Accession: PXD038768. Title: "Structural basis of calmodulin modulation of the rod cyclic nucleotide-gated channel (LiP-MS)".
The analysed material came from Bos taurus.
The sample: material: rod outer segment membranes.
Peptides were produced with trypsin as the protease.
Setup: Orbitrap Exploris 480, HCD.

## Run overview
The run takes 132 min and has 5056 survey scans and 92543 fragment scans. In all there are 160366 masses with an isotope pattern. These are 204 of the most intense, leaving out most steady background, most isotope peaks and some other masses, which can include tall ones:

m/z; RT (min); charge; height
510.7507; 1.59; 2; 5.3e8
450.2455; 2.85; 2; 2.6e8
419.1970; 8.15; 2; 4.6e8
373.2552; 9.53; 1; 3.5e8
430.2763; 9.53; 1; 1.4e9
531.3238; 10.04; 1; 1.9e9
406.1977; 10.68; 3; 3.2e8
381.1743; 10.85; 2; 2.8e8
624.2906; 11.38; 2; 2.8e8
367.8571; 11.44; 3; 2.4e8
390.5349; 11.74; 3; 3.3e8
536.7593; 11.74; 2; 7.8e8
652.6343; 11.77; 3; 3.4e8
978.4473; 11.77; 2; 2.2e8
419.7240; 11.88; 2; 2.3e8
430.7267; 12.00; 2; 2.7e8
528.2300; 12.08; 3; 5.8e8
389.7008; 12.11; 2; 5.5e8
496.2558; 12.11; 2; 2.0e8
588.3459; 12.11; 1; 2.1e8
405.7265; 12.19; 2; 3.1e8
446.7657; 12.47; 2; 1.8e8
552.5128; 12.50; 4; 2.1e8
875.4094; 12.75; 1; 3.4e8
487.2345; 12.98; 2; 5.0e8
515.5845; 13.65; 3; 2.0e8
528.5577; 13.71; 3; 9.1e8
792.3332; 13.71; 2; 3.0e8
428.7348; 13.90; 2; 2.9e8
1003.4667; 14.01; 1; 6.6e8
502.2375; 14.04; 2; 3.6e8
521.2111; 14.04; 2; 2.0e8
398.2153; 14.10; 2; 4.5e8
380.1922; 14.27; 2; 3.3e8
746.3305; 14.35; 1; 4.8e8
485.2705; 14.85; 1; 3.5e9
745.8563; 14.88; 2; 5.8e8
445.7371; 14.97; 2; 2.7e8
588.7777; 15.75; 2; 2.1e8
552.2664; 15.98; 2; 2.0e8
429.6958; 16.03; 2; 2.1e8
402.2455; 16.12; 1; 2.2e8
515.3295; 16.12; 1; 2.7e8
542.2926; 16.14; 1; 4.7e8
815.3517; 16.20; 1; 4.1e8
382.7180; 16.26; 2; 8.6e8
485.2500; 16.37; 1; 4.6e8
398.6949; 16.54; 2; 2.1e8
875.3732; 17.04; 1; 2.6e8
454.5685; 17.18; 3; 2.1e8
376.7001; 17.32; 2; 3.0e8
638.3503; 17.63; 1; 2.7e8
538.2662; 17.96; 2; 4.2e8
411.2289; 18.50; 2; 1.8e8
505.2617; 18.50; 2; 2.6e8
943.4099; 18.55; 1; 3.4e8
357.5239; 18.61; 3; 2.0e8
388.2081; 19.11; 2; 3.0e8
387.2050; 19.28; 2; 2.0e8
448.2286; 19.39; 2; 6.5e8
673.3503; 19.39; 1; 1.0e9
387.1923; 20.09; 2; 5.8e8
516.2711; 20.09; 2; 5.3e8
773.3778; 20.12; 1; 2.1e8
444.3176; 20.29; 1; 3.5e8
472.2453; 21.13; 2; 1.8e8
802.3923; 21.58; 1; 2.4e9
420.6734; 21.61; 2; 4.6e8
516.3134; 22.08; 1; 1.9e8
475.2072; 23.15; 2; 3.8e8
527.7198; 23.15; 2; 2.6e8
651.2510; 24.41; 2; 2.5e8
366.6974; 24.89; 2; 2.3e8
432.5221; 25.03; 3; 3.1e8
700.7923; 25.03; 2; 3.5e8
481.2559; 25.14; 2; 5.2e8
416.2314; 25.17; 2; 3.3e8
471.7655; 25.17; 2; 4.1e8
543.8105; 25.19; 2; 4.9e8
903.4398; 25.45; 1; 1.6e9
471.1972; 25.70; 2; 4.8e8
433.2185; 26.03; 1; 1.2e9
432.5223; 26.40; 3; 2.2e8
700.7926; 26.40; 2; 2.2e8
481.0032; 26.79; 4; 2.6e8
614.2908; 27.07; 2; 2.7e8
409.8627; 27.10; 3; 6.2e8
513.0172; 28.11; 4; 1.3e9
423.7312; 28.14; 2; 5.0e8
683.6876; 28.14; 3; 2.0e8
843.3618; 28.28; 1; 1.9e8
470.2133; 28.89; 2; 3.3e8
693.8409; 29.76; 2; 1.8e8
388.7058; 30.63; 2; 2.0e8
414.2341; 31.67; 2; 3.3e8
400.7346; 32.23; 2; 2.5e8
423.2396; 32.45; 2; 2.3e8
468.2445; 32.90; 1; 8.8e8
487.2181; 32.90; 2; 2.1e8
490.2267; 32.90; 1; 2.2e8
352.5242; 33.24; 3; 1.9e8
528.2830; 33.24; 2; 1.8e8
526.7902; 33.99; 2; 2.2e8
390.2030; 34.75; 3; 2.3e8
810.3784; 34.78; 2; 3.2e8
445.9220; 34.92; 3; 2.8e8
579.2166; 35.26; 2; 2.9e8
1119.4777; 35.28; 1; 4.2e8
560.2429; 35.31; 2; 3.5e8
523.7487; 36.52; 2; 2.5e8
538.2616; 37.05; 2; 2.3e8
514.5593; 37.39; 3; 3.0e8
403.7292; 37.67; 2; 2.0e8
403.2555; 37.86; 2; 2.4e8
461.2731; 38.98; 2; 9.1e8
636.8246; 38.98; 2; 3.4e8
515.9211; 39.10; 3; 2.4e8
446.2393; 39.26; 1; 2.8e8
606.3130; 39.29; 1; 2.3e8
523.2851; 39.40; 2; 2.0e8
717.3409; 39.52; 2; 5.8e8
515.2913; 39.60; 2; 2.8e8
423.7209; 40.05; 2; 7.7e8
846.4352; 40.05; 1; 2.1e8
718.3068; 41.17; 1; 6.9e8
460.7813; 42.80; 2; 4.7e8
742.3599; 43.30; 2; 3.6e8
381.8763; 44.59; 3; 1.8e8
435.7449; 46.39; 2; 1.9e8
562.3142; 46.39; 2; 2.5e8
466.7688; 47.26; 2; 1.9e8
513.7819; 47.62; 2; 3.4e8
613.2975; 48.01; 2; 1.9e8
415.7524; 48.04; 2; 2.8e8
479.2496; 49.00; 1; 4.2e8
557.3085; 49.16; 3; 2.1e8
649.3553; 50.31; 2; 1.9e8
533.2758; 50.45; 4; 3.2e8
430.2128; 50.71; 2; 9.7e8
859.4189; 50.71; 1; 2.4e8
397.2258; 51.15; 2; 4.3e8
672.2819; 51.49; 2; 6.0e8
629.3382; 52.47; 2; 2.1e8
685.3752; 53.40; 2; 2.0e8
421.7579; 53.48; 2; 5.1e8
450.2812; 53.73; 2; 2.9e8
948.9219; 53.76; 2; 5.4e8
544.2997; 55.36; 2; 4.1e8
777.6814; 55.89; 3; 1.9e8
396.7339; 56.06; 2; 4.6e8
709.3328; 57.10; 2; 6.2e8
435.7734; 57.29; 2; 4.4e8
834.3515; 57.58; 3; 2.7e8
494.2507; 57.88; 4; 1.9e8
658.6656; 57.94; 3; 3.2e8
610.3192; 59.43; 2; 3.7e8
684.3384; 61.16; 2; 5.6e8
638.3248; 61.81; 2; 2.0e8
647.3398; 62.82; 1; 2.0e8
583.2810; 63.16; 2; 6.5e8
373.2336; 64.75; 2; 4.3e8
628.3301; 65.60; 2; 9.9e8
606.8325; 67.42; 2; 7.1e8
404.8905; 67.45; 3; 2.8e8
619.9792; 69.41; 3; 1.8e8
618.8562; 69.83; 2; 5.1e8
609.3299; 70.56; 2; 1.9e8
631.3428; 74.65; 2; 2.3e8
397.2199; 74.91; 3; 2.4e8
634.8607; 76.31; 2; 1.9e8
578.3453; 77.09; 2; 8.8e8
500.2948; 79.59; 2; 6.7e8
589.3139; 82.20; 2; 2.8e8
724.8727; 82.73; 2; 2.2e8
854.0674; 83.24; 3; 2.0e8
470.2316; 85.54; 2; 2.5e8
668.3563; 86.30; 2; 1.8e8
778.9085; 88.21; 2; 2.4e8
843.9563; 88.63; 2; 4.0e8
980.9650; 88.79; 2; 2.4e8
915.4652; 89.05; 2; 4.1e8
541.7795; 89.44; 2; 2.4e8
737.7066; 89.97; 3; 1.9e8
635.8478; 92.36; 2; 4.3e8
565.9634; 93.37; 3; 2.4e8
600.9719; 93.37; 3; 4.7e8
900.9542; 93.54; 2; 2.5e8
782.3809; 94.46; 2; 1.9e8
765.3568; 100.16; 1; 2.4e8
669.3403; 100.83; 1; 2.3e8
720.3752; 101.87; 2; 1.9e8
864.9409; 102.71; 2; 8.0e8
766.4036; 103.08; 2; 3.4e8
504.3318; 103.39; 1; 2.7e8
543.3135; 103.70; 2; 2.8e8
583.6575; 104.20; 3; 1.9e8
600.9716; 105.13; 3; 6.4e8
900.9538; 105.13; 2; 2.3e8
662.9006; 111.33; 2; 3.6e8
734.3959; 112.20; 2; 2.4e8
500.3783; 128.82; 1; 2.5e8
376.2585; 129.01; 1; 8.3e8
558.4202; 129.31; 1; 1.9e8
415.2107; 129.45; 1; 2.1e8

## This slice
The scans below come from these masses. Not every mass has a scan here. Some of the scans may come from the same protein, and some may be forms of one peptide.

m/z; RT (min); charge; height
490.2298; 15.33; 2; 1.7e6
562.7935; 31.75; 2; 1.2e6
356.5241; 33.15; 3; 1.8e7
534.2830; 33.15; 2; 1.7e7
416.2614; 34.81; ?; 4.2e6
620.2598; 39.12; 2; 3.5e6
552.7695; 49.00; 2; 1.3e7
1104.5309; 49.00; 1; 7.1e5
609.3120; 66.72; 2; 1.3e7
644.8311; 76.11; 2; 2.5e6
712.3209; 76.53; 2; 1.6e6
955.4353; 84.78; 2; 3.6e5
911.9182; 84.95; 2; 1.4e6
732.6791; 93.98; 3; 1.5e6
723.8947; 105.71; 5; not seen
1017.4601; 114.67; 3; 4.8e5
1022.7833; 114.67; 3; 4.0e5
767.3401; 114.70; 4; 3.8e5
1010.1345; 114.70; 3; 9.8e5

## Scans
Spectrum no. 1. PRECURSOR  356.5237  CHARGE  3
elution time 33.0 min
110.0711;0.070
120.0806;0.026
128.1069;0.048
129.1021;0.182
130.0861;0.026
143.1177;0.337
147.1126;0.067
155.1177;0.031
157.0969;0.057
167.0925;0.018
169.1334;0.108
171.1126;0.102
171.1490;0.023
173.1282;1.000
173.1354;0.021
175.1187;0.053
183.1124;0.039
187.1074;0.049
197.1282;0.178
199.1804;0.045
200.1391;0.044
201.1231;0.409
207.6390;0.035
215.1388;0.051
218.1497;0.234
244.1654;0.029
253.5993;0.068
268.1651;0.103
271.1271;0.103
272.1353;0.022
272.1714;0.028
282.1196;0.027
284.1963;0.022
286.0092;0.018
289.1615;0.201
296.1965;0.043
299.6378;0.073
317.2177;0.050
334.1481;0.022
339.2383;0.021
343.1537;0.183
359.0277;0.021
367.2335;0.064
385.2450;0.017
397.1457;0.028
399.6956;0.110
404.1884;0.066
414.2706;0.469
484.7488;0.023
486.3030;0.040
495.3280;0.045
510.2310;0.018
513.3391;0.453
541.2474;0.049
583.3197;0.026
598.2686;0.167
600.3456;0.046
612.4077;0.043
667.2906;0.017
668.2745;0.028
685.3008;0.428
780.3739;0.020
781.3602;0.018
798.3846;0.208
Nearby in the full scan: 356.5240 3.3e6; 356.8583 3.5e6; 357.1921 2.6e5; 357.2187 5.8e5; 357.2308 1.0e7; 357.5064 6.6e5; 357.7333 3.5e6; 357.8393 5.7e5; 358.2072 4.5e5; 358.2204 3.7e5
Matched peaks: 175.1187 = y(1) +R, 289.1615 = y(2) +N, 404.1884 = y(3) +D, 541.2474 = y(4) +H, 271.1271 = y(4)(2+), 598.2686 = y(5) +G, 299.6378 = y(5)(2+), 685.3008 = y(6) +S, 343.1537 = y(6)(2+), 798.3846 = y(7) +L, 399.6956 = y(7)(2+), 484.7488 = y(9)(2+) +GI, 157.0969 = b(2) +VG, 272.1353 = y(2)-NH3, 667.2906 = y(6)-H2O, 668.2745 = y(6)-NH3, 334.1481 = y(6)-H2O(2+), 780.3739 = y(7)-H2O, 781.3602 = y(7)-NH3, 129.1021 = a(2), 282.1196 = int SGH, 284.1963 = int GIL, 397.1457 = int SGHD, 110.0711 = imm H
Top hit: VGILSGHDNR
Estimated confidence: 0.99
Protein: G protein subunit beta 3 (GNB3, A0AAA9ST18)

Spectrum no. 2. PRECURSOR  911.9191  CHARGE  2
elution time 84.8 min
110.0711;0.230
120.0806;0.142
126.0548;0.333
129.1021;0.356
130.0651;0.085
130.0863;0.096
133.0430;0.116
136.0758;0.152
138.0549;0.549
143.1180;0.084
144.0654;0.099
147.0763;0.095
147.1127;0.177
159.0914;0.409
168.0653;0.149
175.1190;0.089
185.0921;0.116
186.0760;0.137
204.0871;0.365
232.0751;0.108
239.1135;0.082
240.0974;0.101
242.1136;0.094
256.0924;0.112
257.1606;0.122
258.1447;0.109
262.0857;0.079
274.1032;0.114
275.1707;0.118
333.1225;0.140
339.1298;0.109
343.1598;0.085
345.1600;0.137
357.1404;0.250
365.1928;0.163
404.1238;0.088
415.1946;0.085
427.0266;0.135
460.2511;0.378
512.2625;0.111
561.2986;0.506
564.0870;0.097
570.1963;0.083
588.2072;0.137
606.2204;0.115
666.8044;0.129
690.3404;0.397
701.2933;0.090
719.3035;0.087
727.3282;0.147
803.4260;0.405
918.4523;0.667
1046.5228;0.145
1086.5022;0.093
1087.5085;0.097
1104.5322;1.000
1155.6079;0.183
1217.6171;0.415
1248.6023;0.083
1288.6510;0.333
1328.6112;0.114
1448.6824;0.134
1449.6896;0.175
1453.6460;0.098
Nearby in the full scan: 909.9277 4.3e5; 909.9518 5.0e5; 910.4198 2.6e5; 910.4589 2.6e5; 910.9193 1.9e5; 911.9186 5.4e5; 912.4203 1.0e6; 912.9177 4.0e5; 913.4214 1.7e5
Matched peaks: 147.1127 = y(1) +K, 275.1707 = y(2) +Q, 460.2511 = y(4) +GQ, 561.2986 = y(5) +T, 690.3404 = y(6) +E, 803.4260 = y(7) +I, 918.4523 = y(8) +D, 1104.5322 = y(9) +W, 1217.6171 = y(10) +L, 1288.6510 = y(11) +A, 1448.6824 = y(12) +C(+57.02), 274.1032 = b(3) +GDT, 606.2204 = b(6) +TC(+57.02)A, 719.3035 = b(7) +L, 129.1021 = y(1)-H2O, 130.0863 = y(1)-NH3, 257.1606 = y(2)-H2O, 258.1447 = y(2)-NH3, 1087.5085 = y(9)-NH3, 256.0924 = b(3)-H2O, 357.1404 = b(4)-H2O, 588.2072 = b(6)-H2O, 701.2933 = b(7)-H2O, 232.0751 = int C(+57.02)A, 262.0857 = int TC(+57.02), 333.1225 = int TC(+57.02)A, 345.1600 = int C(+57.02)AL, 415.1946 = int LWD, 133.0430 = imm C(cam), 159.0914 = imm W, 1449.6896 = y(12)+i
Top hit: GDTTC(+57.02)ALWDIETGQQK
Estimated confidence: 0.99
Protein: G protein subunit beta 3 (GNB3, A0AAA9ST18)

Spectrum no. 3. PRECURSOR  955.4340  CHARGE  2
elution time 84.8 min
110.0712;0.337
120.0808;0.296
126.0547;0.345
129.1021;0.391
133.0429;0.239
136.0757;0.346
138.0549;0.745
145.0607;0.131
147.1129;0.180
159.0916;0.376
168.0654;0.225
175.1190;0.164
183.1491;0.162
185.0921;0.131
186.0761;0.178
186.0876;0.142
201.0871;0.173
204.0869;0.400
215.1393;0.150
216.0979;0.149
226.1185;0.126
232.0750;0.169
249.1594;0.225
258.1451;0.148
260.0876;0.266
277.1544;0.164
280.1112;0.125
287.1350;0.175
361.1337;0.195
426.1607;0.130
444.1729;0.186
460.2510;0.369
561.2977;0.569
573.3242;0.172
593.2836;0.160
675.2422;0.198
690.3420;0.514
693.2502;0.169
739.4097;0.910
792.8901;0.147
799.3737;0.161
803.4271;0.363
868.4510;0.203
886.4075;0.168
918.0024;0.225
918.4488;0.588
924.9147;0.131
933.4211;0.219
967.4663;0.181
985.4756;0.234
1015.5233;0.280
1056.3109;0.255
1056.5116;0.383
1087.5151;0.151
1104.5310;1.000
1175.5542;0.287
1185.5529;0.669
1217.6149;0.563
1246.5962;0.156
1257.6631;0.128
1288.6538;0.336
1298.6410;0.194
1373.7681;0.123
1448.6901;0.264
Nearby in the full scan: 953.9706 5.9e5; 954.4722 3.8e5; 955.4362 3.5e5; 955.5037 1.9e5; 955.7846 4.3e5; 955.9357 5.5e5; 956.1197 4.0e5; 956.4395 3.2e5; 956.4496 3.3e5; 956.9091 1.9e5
Against scan 2, this peptide measures about 87.03 Da heavier. The peaks in common include that scan's y(5), y(6), y(7), y(8), y(9), y(10), y(11) and y(12). Moved by the same mass: scan 2's b(3) to 361.1337 (b(4) here), b(6) to 693.2502 (b(7) here).
Matched peaks: 147.1129 = y(1) +K, 460.2510 = y(4) +GQQ, 561.2977 = y(5) +T, 690.3420 = y(6) +E, 803.4271 = y(7) +I, 918.4488 = y(8) +D, 1104.5310 = y(9) +W, 1217.6149 = y(10) +L, 1288.6538 = y(11) +A, 1448.6901 = y(12) +C(+57.02), 145.0607 = b(2) +SG, 260.0876 = b(3) +D, 361.1337 = b(4) +T, 693.2502 = b(7) +TC(+57.02)A, 129.1021 = y(1)-H2O, 258.1451 = y(2)-NH3, 444.1729 = b(5)-H2O, 675.2422 = b(7)-H2O, 287.1350 = int TGQ, 133.0429 = imm C(cam), 159.0916 = imm W
Top hit: SGDTTC(+57.02)ALWDIETGQQK
Estimated confidence: 0.99
Protein: G protein subunit beta 3 (GNB3, A0AAA9ST18)

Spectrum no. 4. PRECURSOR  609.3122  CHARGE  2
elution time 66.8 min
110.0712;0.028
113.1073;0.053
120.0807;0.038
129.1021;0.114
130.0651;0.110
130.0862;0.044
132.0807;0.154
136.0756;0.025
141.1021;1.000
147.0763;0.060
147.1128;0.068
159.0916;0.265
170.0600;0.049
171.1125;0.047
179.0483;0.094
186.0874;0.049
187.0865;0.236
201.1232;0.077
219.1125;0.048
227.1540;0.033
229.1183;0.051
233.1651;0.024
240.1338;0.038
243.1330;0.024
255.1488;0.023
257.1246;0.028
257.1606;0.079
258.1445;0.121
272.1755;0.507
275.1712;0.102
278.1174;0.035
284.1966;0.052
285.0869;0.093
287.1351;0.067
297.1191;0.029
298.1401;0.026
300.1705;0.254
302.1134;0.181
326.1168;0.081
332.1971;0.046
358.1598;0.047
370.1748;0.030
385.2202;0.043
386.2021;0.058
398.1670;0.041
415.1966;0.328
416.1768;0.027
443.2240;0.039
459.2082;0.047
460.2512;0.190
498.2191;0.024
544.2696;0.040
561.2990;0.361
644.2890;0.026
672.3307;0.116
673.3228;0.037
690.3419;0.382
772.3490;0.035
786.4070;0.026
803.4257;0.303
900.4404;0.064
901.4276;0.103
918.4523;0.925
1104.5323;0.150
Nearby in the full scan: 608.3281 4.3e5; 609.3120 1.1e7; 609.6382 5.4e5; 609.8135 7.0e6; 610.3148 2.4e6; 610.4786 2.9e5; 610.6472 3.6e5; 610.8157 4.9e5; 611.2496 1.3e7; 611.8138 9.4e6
Compared with scan 2, this peptide measures about 605.21 Da lighter. The peaks in common include scan 2's y(1), y(2), y(4), y(5), y(6), y(7), y(8) and y(9).
Matched peaks: 147.1128 = y(1) +K, 275.1712 = y(2) +Q, 460.2512 = y(4) +GQ, 561.2990 = y(5) +T, 690.3419 = y(6) +E, 803.4257 = y(7) +I, 918.4523 = y(8) +D, 1104.5323 = y(9) +W, 300.1705 = b(2) +LW, 415.1966 = b(3) +D, 129.1021 = y(1)-H2O, 130.0862 = y(1)-NH3, 257.1606 = y(2)-H2O, 258.1445 = y(2)-NH3, 385.2202 = y(3)-H2O, 386.2021 = y(3)-NH3, 443.2240 = y(4)-NH3, 544.2696 = y(5)-NH3, 672.3307 = y(6)-H2O, 900.4404 = y(8)-H2O, 901.4276 = y(8)-NH3, 272.1755 = a(2), 186.0874 = int GQ, 201.1232 = int DI-CO, 229.1183 = int DI, 243.1330 = int IE, 257.1246 = int QQ, 287.1351 = int TGQ, 302.1134 = int WD, 358.1598 = int DIE, 416.1768 = int ETGQ, 459.2082 = int DIET, 159.0916 = imm W
Top hit: LWDIETGQQK
Estimated confidence: 0.99
Protein: G protein subunit beta 3 (GNB3, A0AAA9ST18)

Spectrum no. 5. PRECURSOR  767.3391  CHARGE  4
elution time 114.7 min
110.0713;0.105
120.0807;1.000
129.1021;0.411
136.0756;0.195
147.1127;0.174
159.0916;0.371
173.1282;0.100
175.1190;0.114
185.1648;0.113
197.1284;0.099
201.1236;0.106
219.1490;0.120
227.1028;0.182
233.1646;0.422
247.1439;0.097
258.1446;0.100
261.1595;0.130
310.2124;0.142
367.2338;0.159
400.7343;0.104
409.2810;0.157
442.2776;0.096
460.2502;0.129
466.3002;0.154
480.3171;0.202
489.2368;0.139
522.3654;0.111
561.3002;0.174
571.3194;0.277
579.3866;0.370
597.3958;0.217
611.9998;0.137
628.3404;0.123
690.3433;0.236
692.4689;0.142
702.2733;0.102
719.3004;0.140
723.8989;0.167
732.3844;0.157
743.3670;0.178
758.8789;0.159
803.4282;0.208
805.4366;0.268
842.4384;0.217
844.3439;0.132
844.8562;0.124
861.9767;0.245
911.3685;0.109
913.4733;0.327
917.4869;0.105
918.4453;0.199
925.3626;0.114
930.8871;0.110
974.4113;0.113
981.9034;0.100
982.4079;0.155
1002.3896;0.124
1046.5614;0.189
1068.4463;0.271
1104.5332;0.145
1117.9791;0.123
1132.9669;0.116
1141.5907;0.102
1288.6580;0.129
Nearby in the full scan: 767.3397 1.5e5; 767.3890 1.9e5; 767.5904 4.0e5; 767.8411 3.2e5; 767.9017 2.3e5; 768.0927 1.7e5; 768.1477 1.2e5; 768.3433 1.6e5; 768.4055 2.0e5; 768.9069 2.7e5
Compared with scan 3, this peptide measures about 1156.47 Da heavier. The peaks in common include that scan's y(1), y(4), y(5), y(6), y(7), y(8), y(9) and y(11).
Matched peaks: 147.1127 = y(1) +K, 460.2502 = y(4) +GQQ, 561.3002 = y(5) +T, 690.3433 = y(6) +E, 803.4282 = y(7) +I, 918.4453 = y(8) +D, 1104.5332 = y(9) +W, 1288.6580 = y(11) +AL, 930.8871 = y(16)(2+), 974.4113 = y(17)(2+) +S, 1068.4463 = y(19)(2+) +TS, 1117.9791 = y(20)(2+) +V, 261.1595 = b(2) +FL, 719.3004 = b(6), 129.1021 = y(1)-H2O, 258.1446 = y(2)-NH3, 702.2733 = b(6)-NH3, 233.1646 = a(2), 120.0807 = imm F, 159.0916 = imm W
Top hit: FLDDNNIVTSSGDTTC(+57.02)ALWDIETGQQK with a calcium ion in place of two protons (+37.947 Da); the site is not settled
Estimated confidence: 0.90
Protein: G protein subunit beta 3 (GNB3, A0AAA9ST18)

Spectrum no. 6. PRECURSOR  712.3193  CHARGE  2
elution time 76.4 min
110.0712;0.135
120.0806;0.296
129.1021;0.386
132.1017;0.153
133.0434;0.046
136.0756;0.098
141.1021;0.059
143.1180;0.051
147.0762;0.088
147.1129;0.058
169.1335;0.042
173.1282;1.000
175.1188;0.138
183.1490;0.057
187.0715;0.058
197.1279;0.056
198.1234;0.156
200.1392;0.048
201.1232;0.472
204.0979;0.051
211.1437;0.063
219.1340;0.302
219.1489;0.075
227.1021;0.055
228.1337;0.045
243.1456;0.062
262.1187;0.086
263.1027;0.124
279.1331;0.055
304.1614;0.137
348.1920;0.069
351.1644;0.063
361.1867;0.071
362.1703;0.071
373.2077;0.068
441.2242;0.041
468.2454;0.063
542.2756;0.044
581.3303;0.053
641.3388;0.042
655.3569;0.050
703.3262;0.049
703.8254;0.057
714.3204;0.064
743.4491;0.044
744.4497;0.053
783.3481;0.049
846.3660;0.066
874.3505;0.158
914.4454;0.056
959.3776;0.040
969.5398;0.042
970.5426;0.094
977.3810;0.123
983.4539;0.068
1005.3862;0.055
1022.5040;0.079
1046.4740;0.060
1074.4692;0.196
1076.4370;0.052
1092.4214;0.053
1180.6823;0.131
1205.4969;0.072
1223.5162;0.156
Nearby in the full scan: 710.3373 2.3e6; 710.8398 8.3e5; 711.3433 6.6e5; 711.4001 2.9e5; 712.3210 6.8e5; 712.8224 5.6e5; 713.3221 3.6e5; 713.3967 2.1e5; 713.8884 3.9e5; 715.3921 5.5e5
Matched peaks: 132.1017 = y(1) +L, 219.1340 = y(2) +S, 977.3810 = y(9), 1223.5162 = y(11) +FV, 201.1232 = b(2) +TV, 348.1920 = b(3) +F, 641.3388 = b(6) +VGH, 914.4454 = b(9) +TGD, 1074.4692 = b(10) +C(+57.02), 1205.4969 = b(11) +M, 959.3776 = y(9)-H2O, 173.1282 = a(2), 1046.4740 = a(10), 441.2242 = int FVGH, 110.0712 = imm H, 120.0806 = imm F, 133.0434 = imm C(cam)
Top hit: TVFVGHTGDC(+57.02)MSL
Estimated confidence: 0.99
Protein: G protein subunit beta 3 (GNB3, A0AAA9ST18)

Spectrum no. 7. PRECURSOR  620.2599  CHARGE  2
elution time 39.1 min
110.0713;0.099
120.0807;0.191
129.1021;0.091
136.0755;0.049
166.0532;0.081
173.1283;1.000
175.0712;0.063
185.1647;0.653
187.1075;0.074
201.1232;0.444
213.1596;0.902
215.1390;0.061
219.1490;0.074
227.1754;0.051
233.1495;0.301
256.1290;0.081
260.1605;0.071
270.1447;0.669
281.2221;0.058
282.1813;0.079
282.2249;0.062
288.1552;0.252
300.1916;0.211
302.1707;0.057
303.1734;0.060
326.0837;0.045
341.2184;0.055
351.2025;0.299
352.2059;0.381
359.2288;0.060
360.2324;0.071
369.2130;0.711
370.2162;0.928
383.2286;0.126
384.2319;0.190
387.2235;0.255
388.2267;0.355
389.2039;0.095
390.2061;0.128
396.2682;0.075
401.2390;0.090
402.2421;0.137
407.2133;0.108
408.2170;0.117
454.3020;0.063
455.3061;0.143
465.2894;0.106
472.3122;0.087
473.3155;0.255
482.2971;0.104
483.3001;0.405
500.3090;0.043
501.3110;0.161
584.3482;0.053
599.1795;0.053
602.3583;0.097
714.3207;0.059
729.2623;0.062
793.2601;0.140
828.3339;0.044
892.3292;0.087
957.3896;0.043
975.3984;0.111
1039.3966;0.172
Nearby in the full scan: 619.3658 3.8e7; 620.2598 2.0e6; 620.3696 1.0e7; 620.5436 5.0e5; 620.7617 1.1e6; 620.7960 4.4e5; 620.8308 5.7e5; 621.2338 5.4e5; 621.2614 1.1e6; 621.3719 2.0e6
Relative to scan 6, this peptide measures about 184.12 Da lighter. Recurring here: scan 6's b(2). Shifted by that mass: scan 6's y(9) to 793.2601 (y(7) here), y(11) to 1039.3966 (y(9) here).
Matched peaks: 166.0532 = y(1) +M(+15.99), 326.0837 = y(2) +C(+57.02), 599.1795 = y(5) +TGD, 793.2601 = y(7) +GH, 892.3292 = y(8) +V, 1039.3966 = y(9) +F, 201.1232 = b(2) +TV, 729.2623 = y(7)-CH4SO, 828.3339 = y(8)-CH4SO, 975.3984 = y(9)-CH4SO, 173.1283 = a(2), 110.0713 = imm H, 120.0807 = imm F
Top hit: TVFVGHTGDC(+57.02)M(+15.99)
Estimated confidence: 0.80
Alternatives: another sequence or form (confidence 0.20)
Protein: G protein subunit beta 3 (GNB3, A0AAA9ST18), if the peptide is right

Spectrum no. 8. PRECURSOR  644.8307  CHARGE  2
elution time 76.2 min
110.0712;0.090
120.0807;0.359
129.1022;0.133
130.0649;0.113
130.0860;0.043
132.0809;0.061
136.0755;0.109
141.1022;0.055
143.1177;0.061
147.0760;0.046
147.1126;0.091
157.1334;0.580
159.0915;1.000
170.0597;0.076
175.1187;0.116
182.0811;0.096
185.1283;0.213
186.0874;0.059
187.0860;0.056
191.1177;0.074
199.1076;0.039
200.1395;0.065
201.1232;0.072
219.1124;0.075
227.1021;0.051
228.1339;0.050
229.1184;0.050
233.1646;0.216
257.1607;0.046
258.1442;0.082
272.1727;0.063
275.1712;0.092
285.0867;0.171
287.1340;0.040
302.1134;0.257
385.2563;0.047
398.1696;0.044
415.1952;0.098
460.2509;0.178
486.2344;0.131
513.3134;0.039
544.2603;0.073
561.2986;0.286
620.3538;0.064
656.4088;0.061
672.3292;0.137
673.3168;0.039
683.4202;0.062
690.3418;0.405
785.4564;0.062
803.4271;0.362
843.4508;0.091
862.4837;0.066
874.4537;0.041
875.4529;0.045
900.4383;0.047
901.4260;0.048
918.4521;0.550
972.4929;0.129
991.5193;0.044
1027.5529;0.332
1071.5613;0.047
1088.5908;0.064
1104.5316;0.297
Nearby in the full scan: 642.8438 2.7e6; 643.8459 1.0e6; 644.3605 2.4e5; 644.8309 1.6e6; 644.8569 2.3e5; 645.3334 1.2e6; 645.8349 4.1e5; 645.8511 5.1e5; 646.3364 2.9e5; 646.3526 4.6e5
Against scan 4, the neutral mass is about 71.04 Da heavier. The peaks in common include scan 4's y(1), y(2), y(4), y(5), y(6), y(7), y(8) and y(9). Moved by the same mass: scan 4's b(3) to 486.2344 (b(4) here).
Matched peaks: 147.1126 = y(1) +K, 275.1712 = y(2) +Q, 460.2509 = y(4) +GQ, 561.2986 = y(5) +T, 690.3418 = y(6) +E, 803.4271 = y(7) +I, 918.4521 = y(8) +D, 1104.5316 = y(9) +W, 185.1283 = b(2) +AL, 486.2344 = b(4) +WD, 129.1022 = y(1)-H2O, 130.0860 = y(1)-NH3, 257.1607 = y(2)-H2O, 258.1442 = y(2)-NH3, 672.3292 = y(6)-H2O, 673.3168 = y(6)-NH3, 900.4383 = y(8)-H2O, 901.4260 = y(8)-NH3, 544.2603 = y(9)-NH3(2+), 157.1334 = a(2), 186.0874 = int GQ, 201.1232 = int DI-CO, 229.1184 = int DI, 287.1340 = int TGQ, 302.1134 = int WD, 415.1952 = int LWD, 159.0915 = imm W
Top hit: ALWDIETGQQK
Estimated confidence: 0.99
Protein: G protein subunit beta 3 (GNB3, A0AAA9ST18)

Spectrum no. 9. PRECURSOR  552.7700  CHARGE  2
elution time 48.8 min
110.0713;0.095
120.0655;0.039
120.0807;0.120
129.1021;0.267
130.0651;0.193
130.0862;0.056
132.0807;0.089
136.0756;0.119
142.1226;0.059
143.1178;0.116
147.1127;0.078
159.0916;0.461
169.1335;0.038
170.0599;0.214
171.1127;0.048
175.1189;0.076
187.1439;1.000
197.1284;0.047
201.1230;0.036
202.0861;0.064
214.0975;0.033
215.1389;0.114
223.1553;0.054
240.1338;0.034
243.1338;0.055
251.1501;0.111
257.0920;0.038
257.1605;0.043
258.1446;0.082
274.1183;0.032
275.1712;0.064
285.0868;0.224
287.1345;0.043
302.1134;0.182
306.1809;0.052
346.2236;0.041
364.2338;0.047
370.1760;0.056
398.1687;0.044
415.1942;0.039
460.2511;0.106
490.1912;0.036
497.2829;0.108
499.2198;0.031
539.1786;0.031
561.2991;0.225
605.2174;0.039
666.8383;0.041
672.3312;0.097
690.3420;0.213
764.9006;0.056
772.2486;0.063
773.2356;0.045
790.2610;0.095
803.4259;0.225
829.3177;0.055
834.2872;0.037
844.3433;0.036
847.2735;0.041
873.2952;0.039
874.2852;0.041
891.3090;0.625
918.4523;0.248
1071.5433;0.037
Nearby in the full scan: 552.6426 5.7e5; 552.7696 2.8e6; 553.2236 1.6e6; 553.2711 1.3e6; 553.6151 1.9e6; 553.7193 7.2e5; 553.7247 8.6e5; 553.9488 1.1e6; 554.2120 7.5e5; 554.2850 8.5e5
Compared with scan 4, this peptide measures about 113.08 Da lighter. Shared peaks include scan 4's y(1), y(2), y(4), y(5), y(6), y(7) and y(8). Moved by the same mass: scan 4's b(3) to 302.1134 (b(2) here).
Matched peaks: 147.1127 = y(1) +K, 275.1712 = y(2) +Q, 460.2511 = y(4) +GQ, 561.2991 = y(5) +T, 690.3420 = y(6) +E, 803.4259 = y(7) +I, 918.4523 = y(8) +D, 302.1134 = b(2) +WD, 415.1942 = b(3) +I, 129.1021 = y(1)-H2O, 130.0862 = y(1)-NH3, 257.1605 = y(2)-H2O, 258.1446 = y(2)-NH3, 672.3312 = y(6)-H2O, 274.1183 = a(2), 287.1345 = int TGQ, 159.0916 = imm W
Top hit: WDIETGQQK
Estimated confidence: 0.99
Protein: G protein subunit beta 3 (GNB3, A0AAA9ST18)

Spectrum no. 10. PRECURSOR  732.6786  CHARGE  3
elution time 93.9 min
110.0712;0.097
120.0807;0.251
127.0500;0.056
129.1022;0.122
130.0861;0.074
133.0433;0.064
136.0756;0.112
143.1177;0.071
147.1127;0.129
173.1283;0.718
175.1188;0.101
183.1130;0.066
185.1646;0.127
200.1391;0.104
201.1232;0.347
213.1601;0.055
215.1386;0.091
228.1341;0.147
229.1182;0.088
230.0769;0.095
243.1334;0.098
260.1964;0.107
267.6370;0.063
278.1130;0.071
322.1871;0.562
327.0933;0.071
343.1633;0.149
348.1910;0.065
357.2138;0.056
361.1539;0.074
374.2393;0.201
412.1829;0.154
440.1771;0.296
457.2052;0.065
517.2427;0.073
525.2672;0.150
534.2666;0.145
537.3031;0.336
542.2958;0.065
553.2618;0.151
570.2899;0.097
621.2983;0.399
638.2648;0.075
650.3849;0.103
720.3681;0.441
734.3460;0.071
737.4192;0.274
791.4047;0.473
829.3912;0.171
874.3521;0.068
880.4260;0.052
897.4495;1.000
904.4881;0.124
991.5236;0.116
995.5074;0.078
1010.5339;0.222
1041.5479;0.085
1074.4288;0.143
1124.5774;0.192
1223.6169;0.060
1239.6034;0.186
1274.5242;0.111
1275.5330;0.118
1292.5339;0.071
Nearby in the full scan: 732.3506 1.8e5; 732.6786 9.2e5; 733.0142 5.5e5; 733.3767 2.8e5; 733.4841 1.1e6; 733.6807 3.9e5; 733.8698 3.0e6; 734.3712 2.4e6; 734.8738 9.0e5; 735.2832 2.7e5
Against scan 6, the neutral mass is about 772.39 Da heavier. The peaks in common include that scan's b(2) and b(3). Shifted by that mass: scan 6's y(1) to 904.4881 (y(8) here), y(2) to 991.5236 (y(9) here).
Matched peaks: 175.1188 = y(1) +R, 322.1871 = y(2) +F, 534.2666 = y(4) +PD, 267.6370 = y(4)(2+), 621.2983 = y(5) +S, 720.3681 = y(6) +V, 791.4047 = y(7) +A, 904.4881 = y(8) +L, 991.5236 = y(9) +S, 201.1232 = b(2) +TV, 348.1910 = b(3) +F, 1292.5339 = b(12), 517.2427 = y(4)-NH3, 183.1130 = b(2)-H2O, 1274.5242 = b(12)-H2O, 173.1283 = a(2), 110.0712 = imm H, 120.0807 = imm F, 133.0433 = imm C(cam), 1275.5330 = b(12)-H2O+i
Top hit: TVFVGHTGDC(+57.02)MSLAVSPDFR
Estimated confidence: 0.99
Protein: G protein subunit beta 3 (GNB3, A0AAA9ST18)

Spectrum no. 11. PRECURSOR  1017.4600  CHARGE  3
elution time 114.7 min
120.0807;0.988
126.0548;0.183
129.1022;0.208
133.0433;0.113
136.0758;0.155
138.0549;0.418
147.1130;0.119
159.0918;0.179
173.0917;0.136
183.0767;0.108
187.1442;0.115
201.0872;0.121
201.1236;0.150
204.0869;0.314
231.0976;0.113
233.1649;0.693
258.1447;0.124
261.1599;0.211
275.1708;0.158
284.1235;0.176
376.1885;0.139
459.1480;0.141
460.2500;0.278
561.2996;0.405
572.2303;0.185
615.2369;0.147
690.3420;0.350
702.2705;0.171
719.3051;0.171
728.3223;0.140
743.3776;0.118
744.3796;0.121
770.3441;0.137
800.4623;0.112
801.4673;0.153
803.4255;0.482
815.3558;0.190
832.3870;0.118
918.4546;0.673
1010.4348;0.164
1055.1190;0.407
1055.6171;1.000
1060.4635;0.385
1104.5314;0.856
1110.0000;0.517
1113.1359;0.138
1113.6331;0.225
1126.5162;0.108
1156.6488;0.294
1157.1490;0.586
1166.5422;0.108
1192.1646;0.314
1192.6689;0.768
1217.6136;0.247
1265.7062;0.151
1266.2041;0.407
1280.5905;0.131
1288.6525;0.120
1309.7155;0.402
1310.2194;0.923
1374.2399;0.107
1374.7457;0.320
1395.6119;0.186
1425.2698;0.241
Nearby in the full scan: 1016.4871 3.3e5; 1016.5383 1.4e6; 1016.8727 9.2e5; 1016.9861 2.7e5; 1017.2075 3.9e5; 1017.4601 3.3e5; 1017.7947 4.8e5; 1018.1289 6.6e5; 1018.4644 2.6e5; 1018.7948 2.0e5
Against scan 5, this peptide measures about 15.97 Da lighter. Shared peaks include scan 5's y(1), y(4), y(5), y(6), y(7), y(8), y(9) and y(11). Shifted by that mass, divided by the ion's charge: that scan's y(19)(2+) to 1060.4635, y(20)(2+) to 1110.0000.
Matched peaks: 147.1130 = y(1) +K, 275.1708 = y(2) +Q, 460.2500 = y(4) +GQ, 561.2996 = y(5) +T, 690.3420 = y(6) +E, 803.4255 = y(7) +I, 918.4546 = y(8) +D, 1104.5314 = y(9) +W, 1217.6136 = y(10) +L, 1288.6525 = y(11) +A, 1060.4635 = y(19)(2+), 1110.0000 = y(20)(2+) +V, 1166.5422 = y(21)(2+) +I, 1280.5905 = y(23)(2+) +NN, 1395.6119 = y(25)(2+) +DD, 261.1599 = b(2) +FL, 376.1885 = b(3) +D, 719.3051 = b(6) +DNN, 832.3870 = b(7) +I, 129.1022 = y(1)-H2O, 258.1447 = y(2)-NH3, 702.2705 = b(6)-NH3, 815.3558 = b(7)-NH3, 233.1649 = a(2), 201.1236 = int VT, 231.0976 = int ET, 459.1480 = int DDNN, 120.0807 = imm F, 133.0433 = imm C(cam), 159.0918 = imm W
Top hit: FLDDNNIVTSSGDTTC(+57.02)ALWDIETGQQK with a sodium ion in place of a proton (+21.982 Da) (unlocalised)
Estimated confidence: 0.90
Protein: G protein subunit beta 3 (GNB3, A0AAA9ST18)

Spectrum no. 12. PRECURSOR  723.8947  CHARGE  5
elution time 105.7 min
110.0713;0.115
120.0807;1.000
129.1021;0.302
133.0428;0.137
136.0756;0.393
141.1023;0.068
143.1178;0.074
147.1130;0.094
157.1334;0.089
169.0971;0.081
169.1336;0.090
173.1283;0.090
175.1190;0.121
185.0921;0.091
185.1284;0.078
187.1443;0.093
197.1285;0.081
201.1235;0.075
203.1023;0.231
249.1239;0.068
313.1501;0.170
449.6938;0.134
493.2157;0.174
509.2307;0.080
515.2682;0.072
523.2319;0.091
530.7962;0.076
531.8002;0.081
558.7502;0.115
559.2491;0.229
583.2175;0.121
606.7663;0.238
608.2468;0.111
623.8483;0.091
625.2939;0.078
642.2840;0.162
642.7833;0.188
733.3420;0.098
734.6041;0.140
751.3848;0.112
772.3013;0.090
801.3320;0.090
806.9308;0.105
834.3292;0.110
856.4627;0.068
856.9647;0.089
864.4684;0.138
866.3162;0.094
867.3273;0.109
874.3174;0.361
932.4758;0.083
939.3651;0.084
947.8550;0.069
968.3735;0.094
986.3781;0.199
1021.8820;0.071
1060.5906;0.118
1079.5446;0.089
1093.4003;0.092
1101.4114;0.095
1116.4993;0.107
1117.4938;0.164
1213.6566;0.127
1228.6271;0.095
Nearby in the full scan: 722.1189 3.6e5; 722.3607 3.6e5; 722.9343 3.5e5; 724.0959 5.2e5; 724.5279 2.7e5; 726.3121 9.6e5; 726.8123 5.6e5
Matched peaks: 175.1190 = y(1) +R, 493.2157 = y(4) +ASC(+57.02), 608.2468 = y(5) +D, 867.3273 = y(8) +GSD, 968.3735 = y(9) +T, 874.3174 = y(16)(2+), 947.8550 = y(17)(2+) +F, 1101.4114 = y(19)(2+) +C(+57.02)F, 1116.4993 = b(10), 558.7502 = b(10)(2+), 986.3781 = b(9)-NH3, 606.7663 = b(11)-H2O(2+), 642.2840 = b(12)-H2O(2+), 642.7833 = b(12)-NH3(2+), 110.0713 = imm H, 120.0807 = imm F, 133.0428 = imm C(cam)
Top hit: QTFTGHESDINAIC(+57.02)FFPNGEAIC(+57.02)TGSDDASC(+57.02)R + a calcium ion in place of two protons (+37.947 Da) (site open)
Estimated confidence: 0.40
Alternatives: another sequence or form (confidence 0.60)
Protein: G protein subunit beta 3 (GNB3, A0AAA9ST18), if the peptide is right

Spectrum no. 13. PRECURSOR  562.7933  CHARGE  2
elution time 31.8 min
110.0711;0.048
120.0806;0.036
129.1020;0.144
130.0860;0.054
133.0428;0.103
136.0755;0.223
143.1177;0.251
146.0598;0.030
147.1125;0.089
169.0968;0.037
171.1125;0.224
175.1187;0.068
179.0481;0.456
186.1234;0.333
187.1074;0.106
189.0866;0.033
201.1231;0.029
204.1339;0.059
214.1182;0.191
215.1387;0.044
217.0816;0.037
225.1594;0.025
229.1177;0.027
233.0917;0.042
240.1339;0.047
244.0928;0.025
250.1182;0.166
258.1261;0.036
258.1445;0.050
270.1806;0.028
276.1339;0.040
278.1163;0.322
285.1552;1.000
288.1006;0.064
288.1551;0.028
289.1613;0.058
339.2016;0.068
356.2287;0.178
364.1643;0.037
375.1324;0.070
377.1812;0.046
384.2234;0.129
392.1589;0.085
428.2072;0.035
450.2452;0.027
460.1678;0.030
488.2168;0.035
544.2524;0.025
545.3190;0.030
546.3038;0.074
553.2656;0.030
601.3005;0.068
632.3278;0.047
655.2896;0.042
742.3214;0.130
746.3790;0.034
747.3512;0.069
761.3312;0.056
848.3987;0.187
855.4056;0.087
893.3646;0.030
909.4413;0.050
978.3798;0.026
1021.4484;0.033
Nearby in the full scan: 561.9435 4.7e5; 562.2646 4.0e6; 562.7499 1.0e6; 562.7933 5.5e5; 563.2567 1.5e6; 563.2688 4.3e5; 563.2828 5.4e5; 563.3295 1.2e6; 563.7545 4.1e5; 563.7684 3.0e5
Matched peaks: 175.1187 = y(1) +R, 289.1613 = y(2) +N, 655.2896 = y(5) +GH(+57.02)D, 742.3214 = y(6) +S, 855.4056 = y(7) +L, 428.2072 = y(7)(2+), 270.1806 = b(3) +VGI, 129.1020 = a(2), 110.0711 = imm H
Top hit: VGILSGH(+57.02)DNR
Estimated confidence: 0.35
Alternatives: another sequence or form (confidence 0.65)
Protein: G protein subunit beta 3 (GNB3, A0AAA9ST18), if the peptide is right

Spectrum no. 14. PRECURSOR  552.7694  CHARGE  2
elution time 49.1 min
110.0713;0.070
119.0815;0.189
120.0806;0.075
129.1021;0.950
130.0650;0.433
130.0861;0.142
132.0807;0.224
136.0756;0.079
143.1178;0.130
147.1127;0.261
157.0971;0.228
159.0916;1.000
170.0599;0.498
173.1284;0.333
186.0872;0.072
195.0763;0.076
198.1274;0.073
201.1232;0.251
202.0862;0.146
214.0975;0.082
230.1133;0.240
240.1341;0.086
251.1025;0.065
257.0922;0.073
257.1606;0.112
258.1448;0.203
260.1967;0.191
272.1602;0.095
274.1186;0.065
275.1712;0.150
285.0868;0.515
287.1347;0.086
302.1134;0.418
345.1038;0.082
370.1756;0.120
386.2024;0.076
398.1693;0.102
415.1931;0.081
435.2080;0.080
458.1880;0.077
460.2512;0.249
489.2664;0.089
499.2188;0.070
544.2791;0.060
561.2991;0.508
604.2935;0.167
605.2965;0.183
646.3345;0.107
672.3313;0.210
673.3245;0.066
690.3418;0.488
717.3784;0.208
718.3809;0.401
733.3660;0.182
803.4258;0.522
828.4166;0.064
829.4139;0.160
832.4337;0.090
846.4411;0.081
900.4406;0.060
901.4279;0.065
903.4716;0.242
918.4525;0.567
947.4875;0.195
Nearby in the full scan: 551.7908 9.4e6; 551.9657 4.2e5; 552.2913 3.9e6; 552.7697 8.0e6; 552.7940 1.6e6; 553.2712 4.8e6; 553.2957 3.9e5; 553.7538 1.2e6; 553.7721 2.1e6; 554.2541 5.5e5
The same precursor as scan 9 and at about the same time. Shared peaks include that scan's b(3), y(1), y(2), y(4), y(5), y(6), y(7) and y(8).
Matched peaks: 147.1127 = y(1) +K, 275.1712 = y(2) +Q, 460.2512 = y(4) +GQ, 561.2991 = y(5) +T, 690.3418 = y(6) +E, 803.4258 = y(7) +I, 918.4525 = y(8) +D, 302.1134 = b(2) +WD, 415.1931 = b(3) +I, 129.1021 = y(1)-H2O, 130.0861 = y(1)-NH3, 257.1606 = y(2)-H2O, 258.1448 = y(2)-NH3, 386.2024 = y(3)-NH3, 672.3313 = y(6)-H2O, 900.4406 = y(8)-H2O, 901.4279 = y(8)-NH3, 274.1186 = a(2), 287.1347 = int TGQ, 159.0916 = imm W
Top hit: WDIETGQQK
Estimated confidence: 0.99
Protein: G protein subunit beta 3 (GNB3, A0AAA9ST18)

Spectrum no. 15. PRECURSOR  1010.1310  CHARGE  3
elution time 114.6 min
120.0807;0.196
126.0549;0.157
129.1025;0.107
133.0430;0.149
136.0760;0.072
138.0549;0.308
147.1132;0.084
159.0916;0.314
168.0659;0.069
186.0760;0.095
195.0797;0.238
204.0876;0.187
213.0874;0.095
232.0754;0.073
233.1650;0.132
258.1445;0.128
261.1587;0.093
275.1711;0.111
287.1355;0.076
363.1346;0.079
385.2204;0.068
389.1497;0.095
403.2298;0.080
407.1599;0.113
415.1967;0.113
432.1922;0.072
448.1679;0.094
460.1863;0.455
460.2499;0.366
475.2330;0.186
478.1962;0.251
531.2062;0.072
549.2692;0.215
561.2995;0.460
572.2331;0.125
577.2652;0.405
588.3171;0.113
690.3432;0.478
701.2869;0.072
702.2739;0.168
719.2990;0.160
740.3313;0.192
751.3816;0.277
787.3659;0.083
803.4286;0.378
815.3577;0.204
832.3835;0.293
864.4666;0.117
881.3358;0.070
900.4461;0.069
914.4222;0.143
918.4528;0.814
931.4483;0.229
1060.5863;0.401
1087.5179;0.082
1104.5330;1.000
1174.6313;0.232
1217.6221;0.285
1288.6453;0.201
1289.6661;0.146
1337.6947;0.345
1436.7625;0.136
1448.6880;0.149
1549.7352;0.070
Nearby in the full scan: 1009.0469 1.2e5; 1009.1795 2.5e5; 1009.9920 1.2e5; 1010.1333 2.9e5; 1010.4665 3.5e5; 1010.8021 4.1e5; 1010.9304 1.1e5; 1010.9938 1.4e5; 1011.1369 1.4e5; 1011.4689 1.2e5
Against scan 11, the neutral mass is about 21.99 Da lighter. Recurring here: scan 11's y(4), y(5), y(6), y(7), y(8), y(9), y(10) and y(11).
Matched peaks: 147.1132 = y(1) +K, 275.1711 = y(2) +Q, 403.2298 = y(3) +Q, 460.2499 = y(4) +G, 561.2995 = y(5) +T, 690.3432 = y(6) +E, 803.4286 = y(7) +I, 918.4528 = y(8) +D, 1104.5330 = y(9) +W, 1217.6221 = y(10) +L, 1288.6453 = y(11) +A, 1448.6880 = y(12) +C(+57.02), 1549.7352 = y(13) +T, 261.1587 = b(2) +FL, 719.2990 = b(6), 832.3835 = b(7) +I, 931.4483 = b(8) +V, 129.1025 = y(1)-H2O, 258.1445 = y(2)-NH3, 385.2204 = y(3)-H2O, 900.4461 = y(8)-H2O, 1087.5179 = y(9)-NH3, 701.2869 = b(6)-H2O, 702.2739 = b(6)-NH3, 815.3577 = b(7)-NH3, 914.4222 = b(8)-NH3, 233.1650 = a(2), 232.0754 = int C(+57.02)A, 287.1355 = int TGQ, 363.1346 = int TTC(+57.02), 415.1967 = int LWD, 120.0807 = imm F, 133.0430 = imm C(cam), 159.0916 = imm W
Top hit: FLDDNNIVTSSGDTTC(+57.02)ALWDIETGQQK
Estimated confidence: 0.99
Protein: G protein subunit beta 3 (GNB3, A0AAA9ST18)

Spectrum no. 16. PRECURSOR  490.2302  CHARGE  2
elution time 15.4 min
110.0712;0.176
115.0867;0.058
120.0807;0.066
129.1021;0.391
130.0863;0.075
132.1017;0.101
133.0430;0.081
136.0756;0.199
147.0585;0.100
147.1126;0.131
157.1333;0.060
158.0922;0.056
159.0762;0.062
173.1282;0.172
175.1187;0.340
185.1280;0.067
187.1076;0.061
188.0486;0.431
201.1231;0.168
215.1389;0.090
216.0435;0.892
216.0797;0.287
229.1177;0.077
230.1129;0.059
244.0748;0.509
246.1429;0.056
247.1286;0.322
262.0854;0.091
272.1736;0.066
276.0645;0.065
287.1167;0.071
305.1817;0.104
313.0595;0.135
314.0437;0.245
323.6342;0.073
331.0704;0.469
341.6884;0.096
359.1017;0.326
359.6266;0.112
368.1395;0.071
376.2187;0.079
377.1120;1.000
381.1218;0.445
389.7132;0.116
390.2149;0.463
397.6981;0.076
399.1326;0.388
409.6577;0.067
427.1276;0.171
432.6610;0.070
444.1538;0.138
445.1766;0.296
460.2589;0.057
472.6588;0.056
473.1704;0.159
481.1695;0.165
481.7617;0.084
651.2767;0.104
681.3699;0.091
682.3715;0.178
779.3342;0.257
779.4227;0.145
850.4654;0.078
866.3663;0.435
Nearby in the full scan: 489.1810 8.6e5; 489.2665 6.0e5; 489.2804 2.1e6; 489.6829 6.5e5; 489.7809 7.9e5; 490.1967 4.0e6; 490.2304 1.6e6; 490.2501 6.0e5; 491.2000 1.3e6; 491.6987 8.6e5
Matched peaks: 147.1126 = y(1) +K, 305.1817 = y(3) +SA, 376.2187 = y(4) +A, 651.2767 = y(6) +C(+57.02)D, 779.3342 = y(8) +GA, 866.3663 = y(9) +S, 201.1231 = b(2) +IS, 129.1021 = y(1)-H2O, 130.0863 = y(1)-NH3, 173.1282 = a(2), 133.0430 = imm C(cam)
Top hit: ISGAC(+57.02)DASAK
Estimated confidence: 0.90
Protein: G protein subunit beta 3 (GNB3, A0AAA9ST18)

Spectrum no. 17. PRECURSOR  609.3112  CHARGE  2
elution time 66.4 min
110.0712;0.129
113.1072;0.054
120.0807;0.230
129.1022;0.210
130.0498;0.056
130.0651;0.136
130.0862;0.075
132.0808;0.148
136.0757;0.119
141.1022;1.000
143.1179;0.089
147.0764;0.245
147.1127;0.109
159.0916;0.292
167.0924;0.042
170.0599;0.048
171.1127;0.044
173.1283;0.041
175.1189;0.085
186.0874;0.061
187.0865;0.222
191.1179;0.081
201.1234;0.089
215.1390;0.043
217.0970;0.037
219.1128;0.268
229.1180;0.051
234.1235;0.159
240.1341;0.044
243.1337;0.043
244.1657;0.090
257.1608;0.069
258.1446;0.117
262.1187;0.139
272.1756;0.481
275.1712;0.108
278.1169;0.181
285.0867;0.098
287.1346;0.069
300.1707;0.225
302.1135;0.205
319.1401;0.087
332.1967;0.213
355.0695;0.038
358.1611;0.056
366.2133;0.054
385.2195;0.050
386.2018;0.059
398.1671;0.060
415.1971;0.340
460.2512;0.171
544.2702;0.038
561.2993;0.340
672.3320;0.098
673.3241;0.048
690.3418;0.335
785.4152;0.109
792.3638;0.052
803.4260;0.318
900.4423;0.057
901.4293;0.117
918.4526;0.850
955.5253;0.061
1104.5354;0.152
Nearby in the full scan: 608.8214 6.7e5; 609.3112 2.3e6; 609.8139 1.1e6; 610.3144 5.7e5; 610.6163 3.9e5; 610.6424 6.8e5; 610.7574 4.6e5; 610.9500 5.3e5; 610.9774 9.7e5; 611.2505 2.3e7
Same precursor as scan 4 and at about the same time. Shared peaks include that scan's y(1), y(2), y(4), y(5), y(6), y(7), y(8) and y(9).
Matched peaks: 147.1127 = y(1) +K, 275.1712 = y(2) +Q, 460.2512 = y(4) +GQ, 561.2993 = y(5) +T, 690.3418 = y(6) +E, 803.4260 = y(7) +I, 918.4526 = y(8) +D, 1104.5354 = y(9) +W, 300.1707 = b(2) +LW, 415.1971 = b(3) +D, 129.1022 = y(1)-H2O, 130.0862 = y(1)-NH3, 257.1608 = y(2)-H2O, 258.1446 = y(2)-NH3, 385.2195 = y(3)-H2O, 386.2018 = y(3)-NH3, 544.2702 = y(5)-NH3, 672.3320 = y(6)-H2O, 785.4152 = y(7)-H2O, 900.4423 = y(8)-H2O, 901.4293 = y(8)-NH3, 272.1756 = a(2), 186.0874 = int GQ, 201.1234 = int DI-CO, 215.1390 = int IE-CO, 229.1180 = int DI, 243.1337 = int IE, 287.1346 = int TGQ, 302.1135 = int WD, 358.1611 = int DIE, 159.0916 = imm W
Top hit: LWDIETGQQK
Estimated confidence: 0.99
Protein: G protein subunit beta 3 (GNB3, A0AAA9ST18)

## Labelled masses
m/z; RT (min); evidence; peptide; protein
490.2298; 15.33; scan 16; ISGAC(+57.02)DASAK; GNB3
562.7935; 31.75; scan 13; VGILSGH(+57.02)DNR (only a guess); GNB3, if the peptide is right
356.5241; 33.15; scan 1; VGILSGHDNR; GNB3
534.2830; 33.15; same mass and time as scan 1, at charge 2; VGILSGHDNR; GNB3
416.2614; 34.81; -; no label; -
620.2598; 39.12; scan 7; TVFVGHTGDC(+57.02)M(+15.99) (uncertain); GNB3, if the peptide is right
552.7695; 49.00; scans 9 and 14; WDIETGQQK; GNB3
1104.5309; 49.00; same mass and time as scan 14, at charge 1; WDIETGQQK; GNB3
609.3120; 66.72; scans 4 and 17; LWDIETGQQK; GNB3
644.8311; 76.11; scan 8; ALWDIETGQQK; GNB3
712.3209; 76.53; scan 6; TVFVGHTGDC(+57.02)MSL; GNB3
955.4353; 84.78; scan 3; SGDTTC(+57.02)ALWDIETGQQK; GNB3
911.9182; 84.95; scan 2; GDTTC(+57.02)ALWDIETGQQK; GNB3
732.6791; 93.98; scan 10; TVFVGHTGDC(+57.02)MSLAVSPDFR; GNB3
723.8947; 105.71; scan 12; QTFTGHESDINAIC(+57.02)FFPNGEAIC(+57.02)TGSDDASC(+57.02)R + a calcium ion in place of two protons (+37.947 Da) (site open) (only a guess); GNB3, if the peptide is right
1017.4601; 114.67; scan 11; FLDDNNIVTSSGDTTC(+57.02)ALWDIETGQQK with a sodium ion in place of a proton (+21.982 Da); the site is not settled; GNB3
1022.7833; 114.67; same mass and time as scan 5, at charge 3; FLDDNNIVTSSGDTTC(+57.02)ALWDIETGQQK with a calcium ion in place of two protons (+37.947 Da); the site is not settled; GNB3
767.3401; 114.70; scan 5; FLDDNNIVTSSGDTTC(+57.02)ALWDIETGQQK, carrying a calcium ion in place of two protons (+37.947 Da) at an undetermined site; GNB3
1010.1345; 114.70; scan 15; FLDDNNIVTSSGDTTC(+57.02)ALWDIETGQQK; GNB3

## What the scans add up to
- Scans 1, 2, 3, 4, 5, 6, 8, 9, 10, 11, 14, 15, 16 and 17: 10 peptides of G protein subunit beta 3 (GNB3, A0AAA9ST18). These scans cover residues 178-224, 227-236 and 332-341 of its 367 residues. Scans 7, 12 and 13 may belong here too.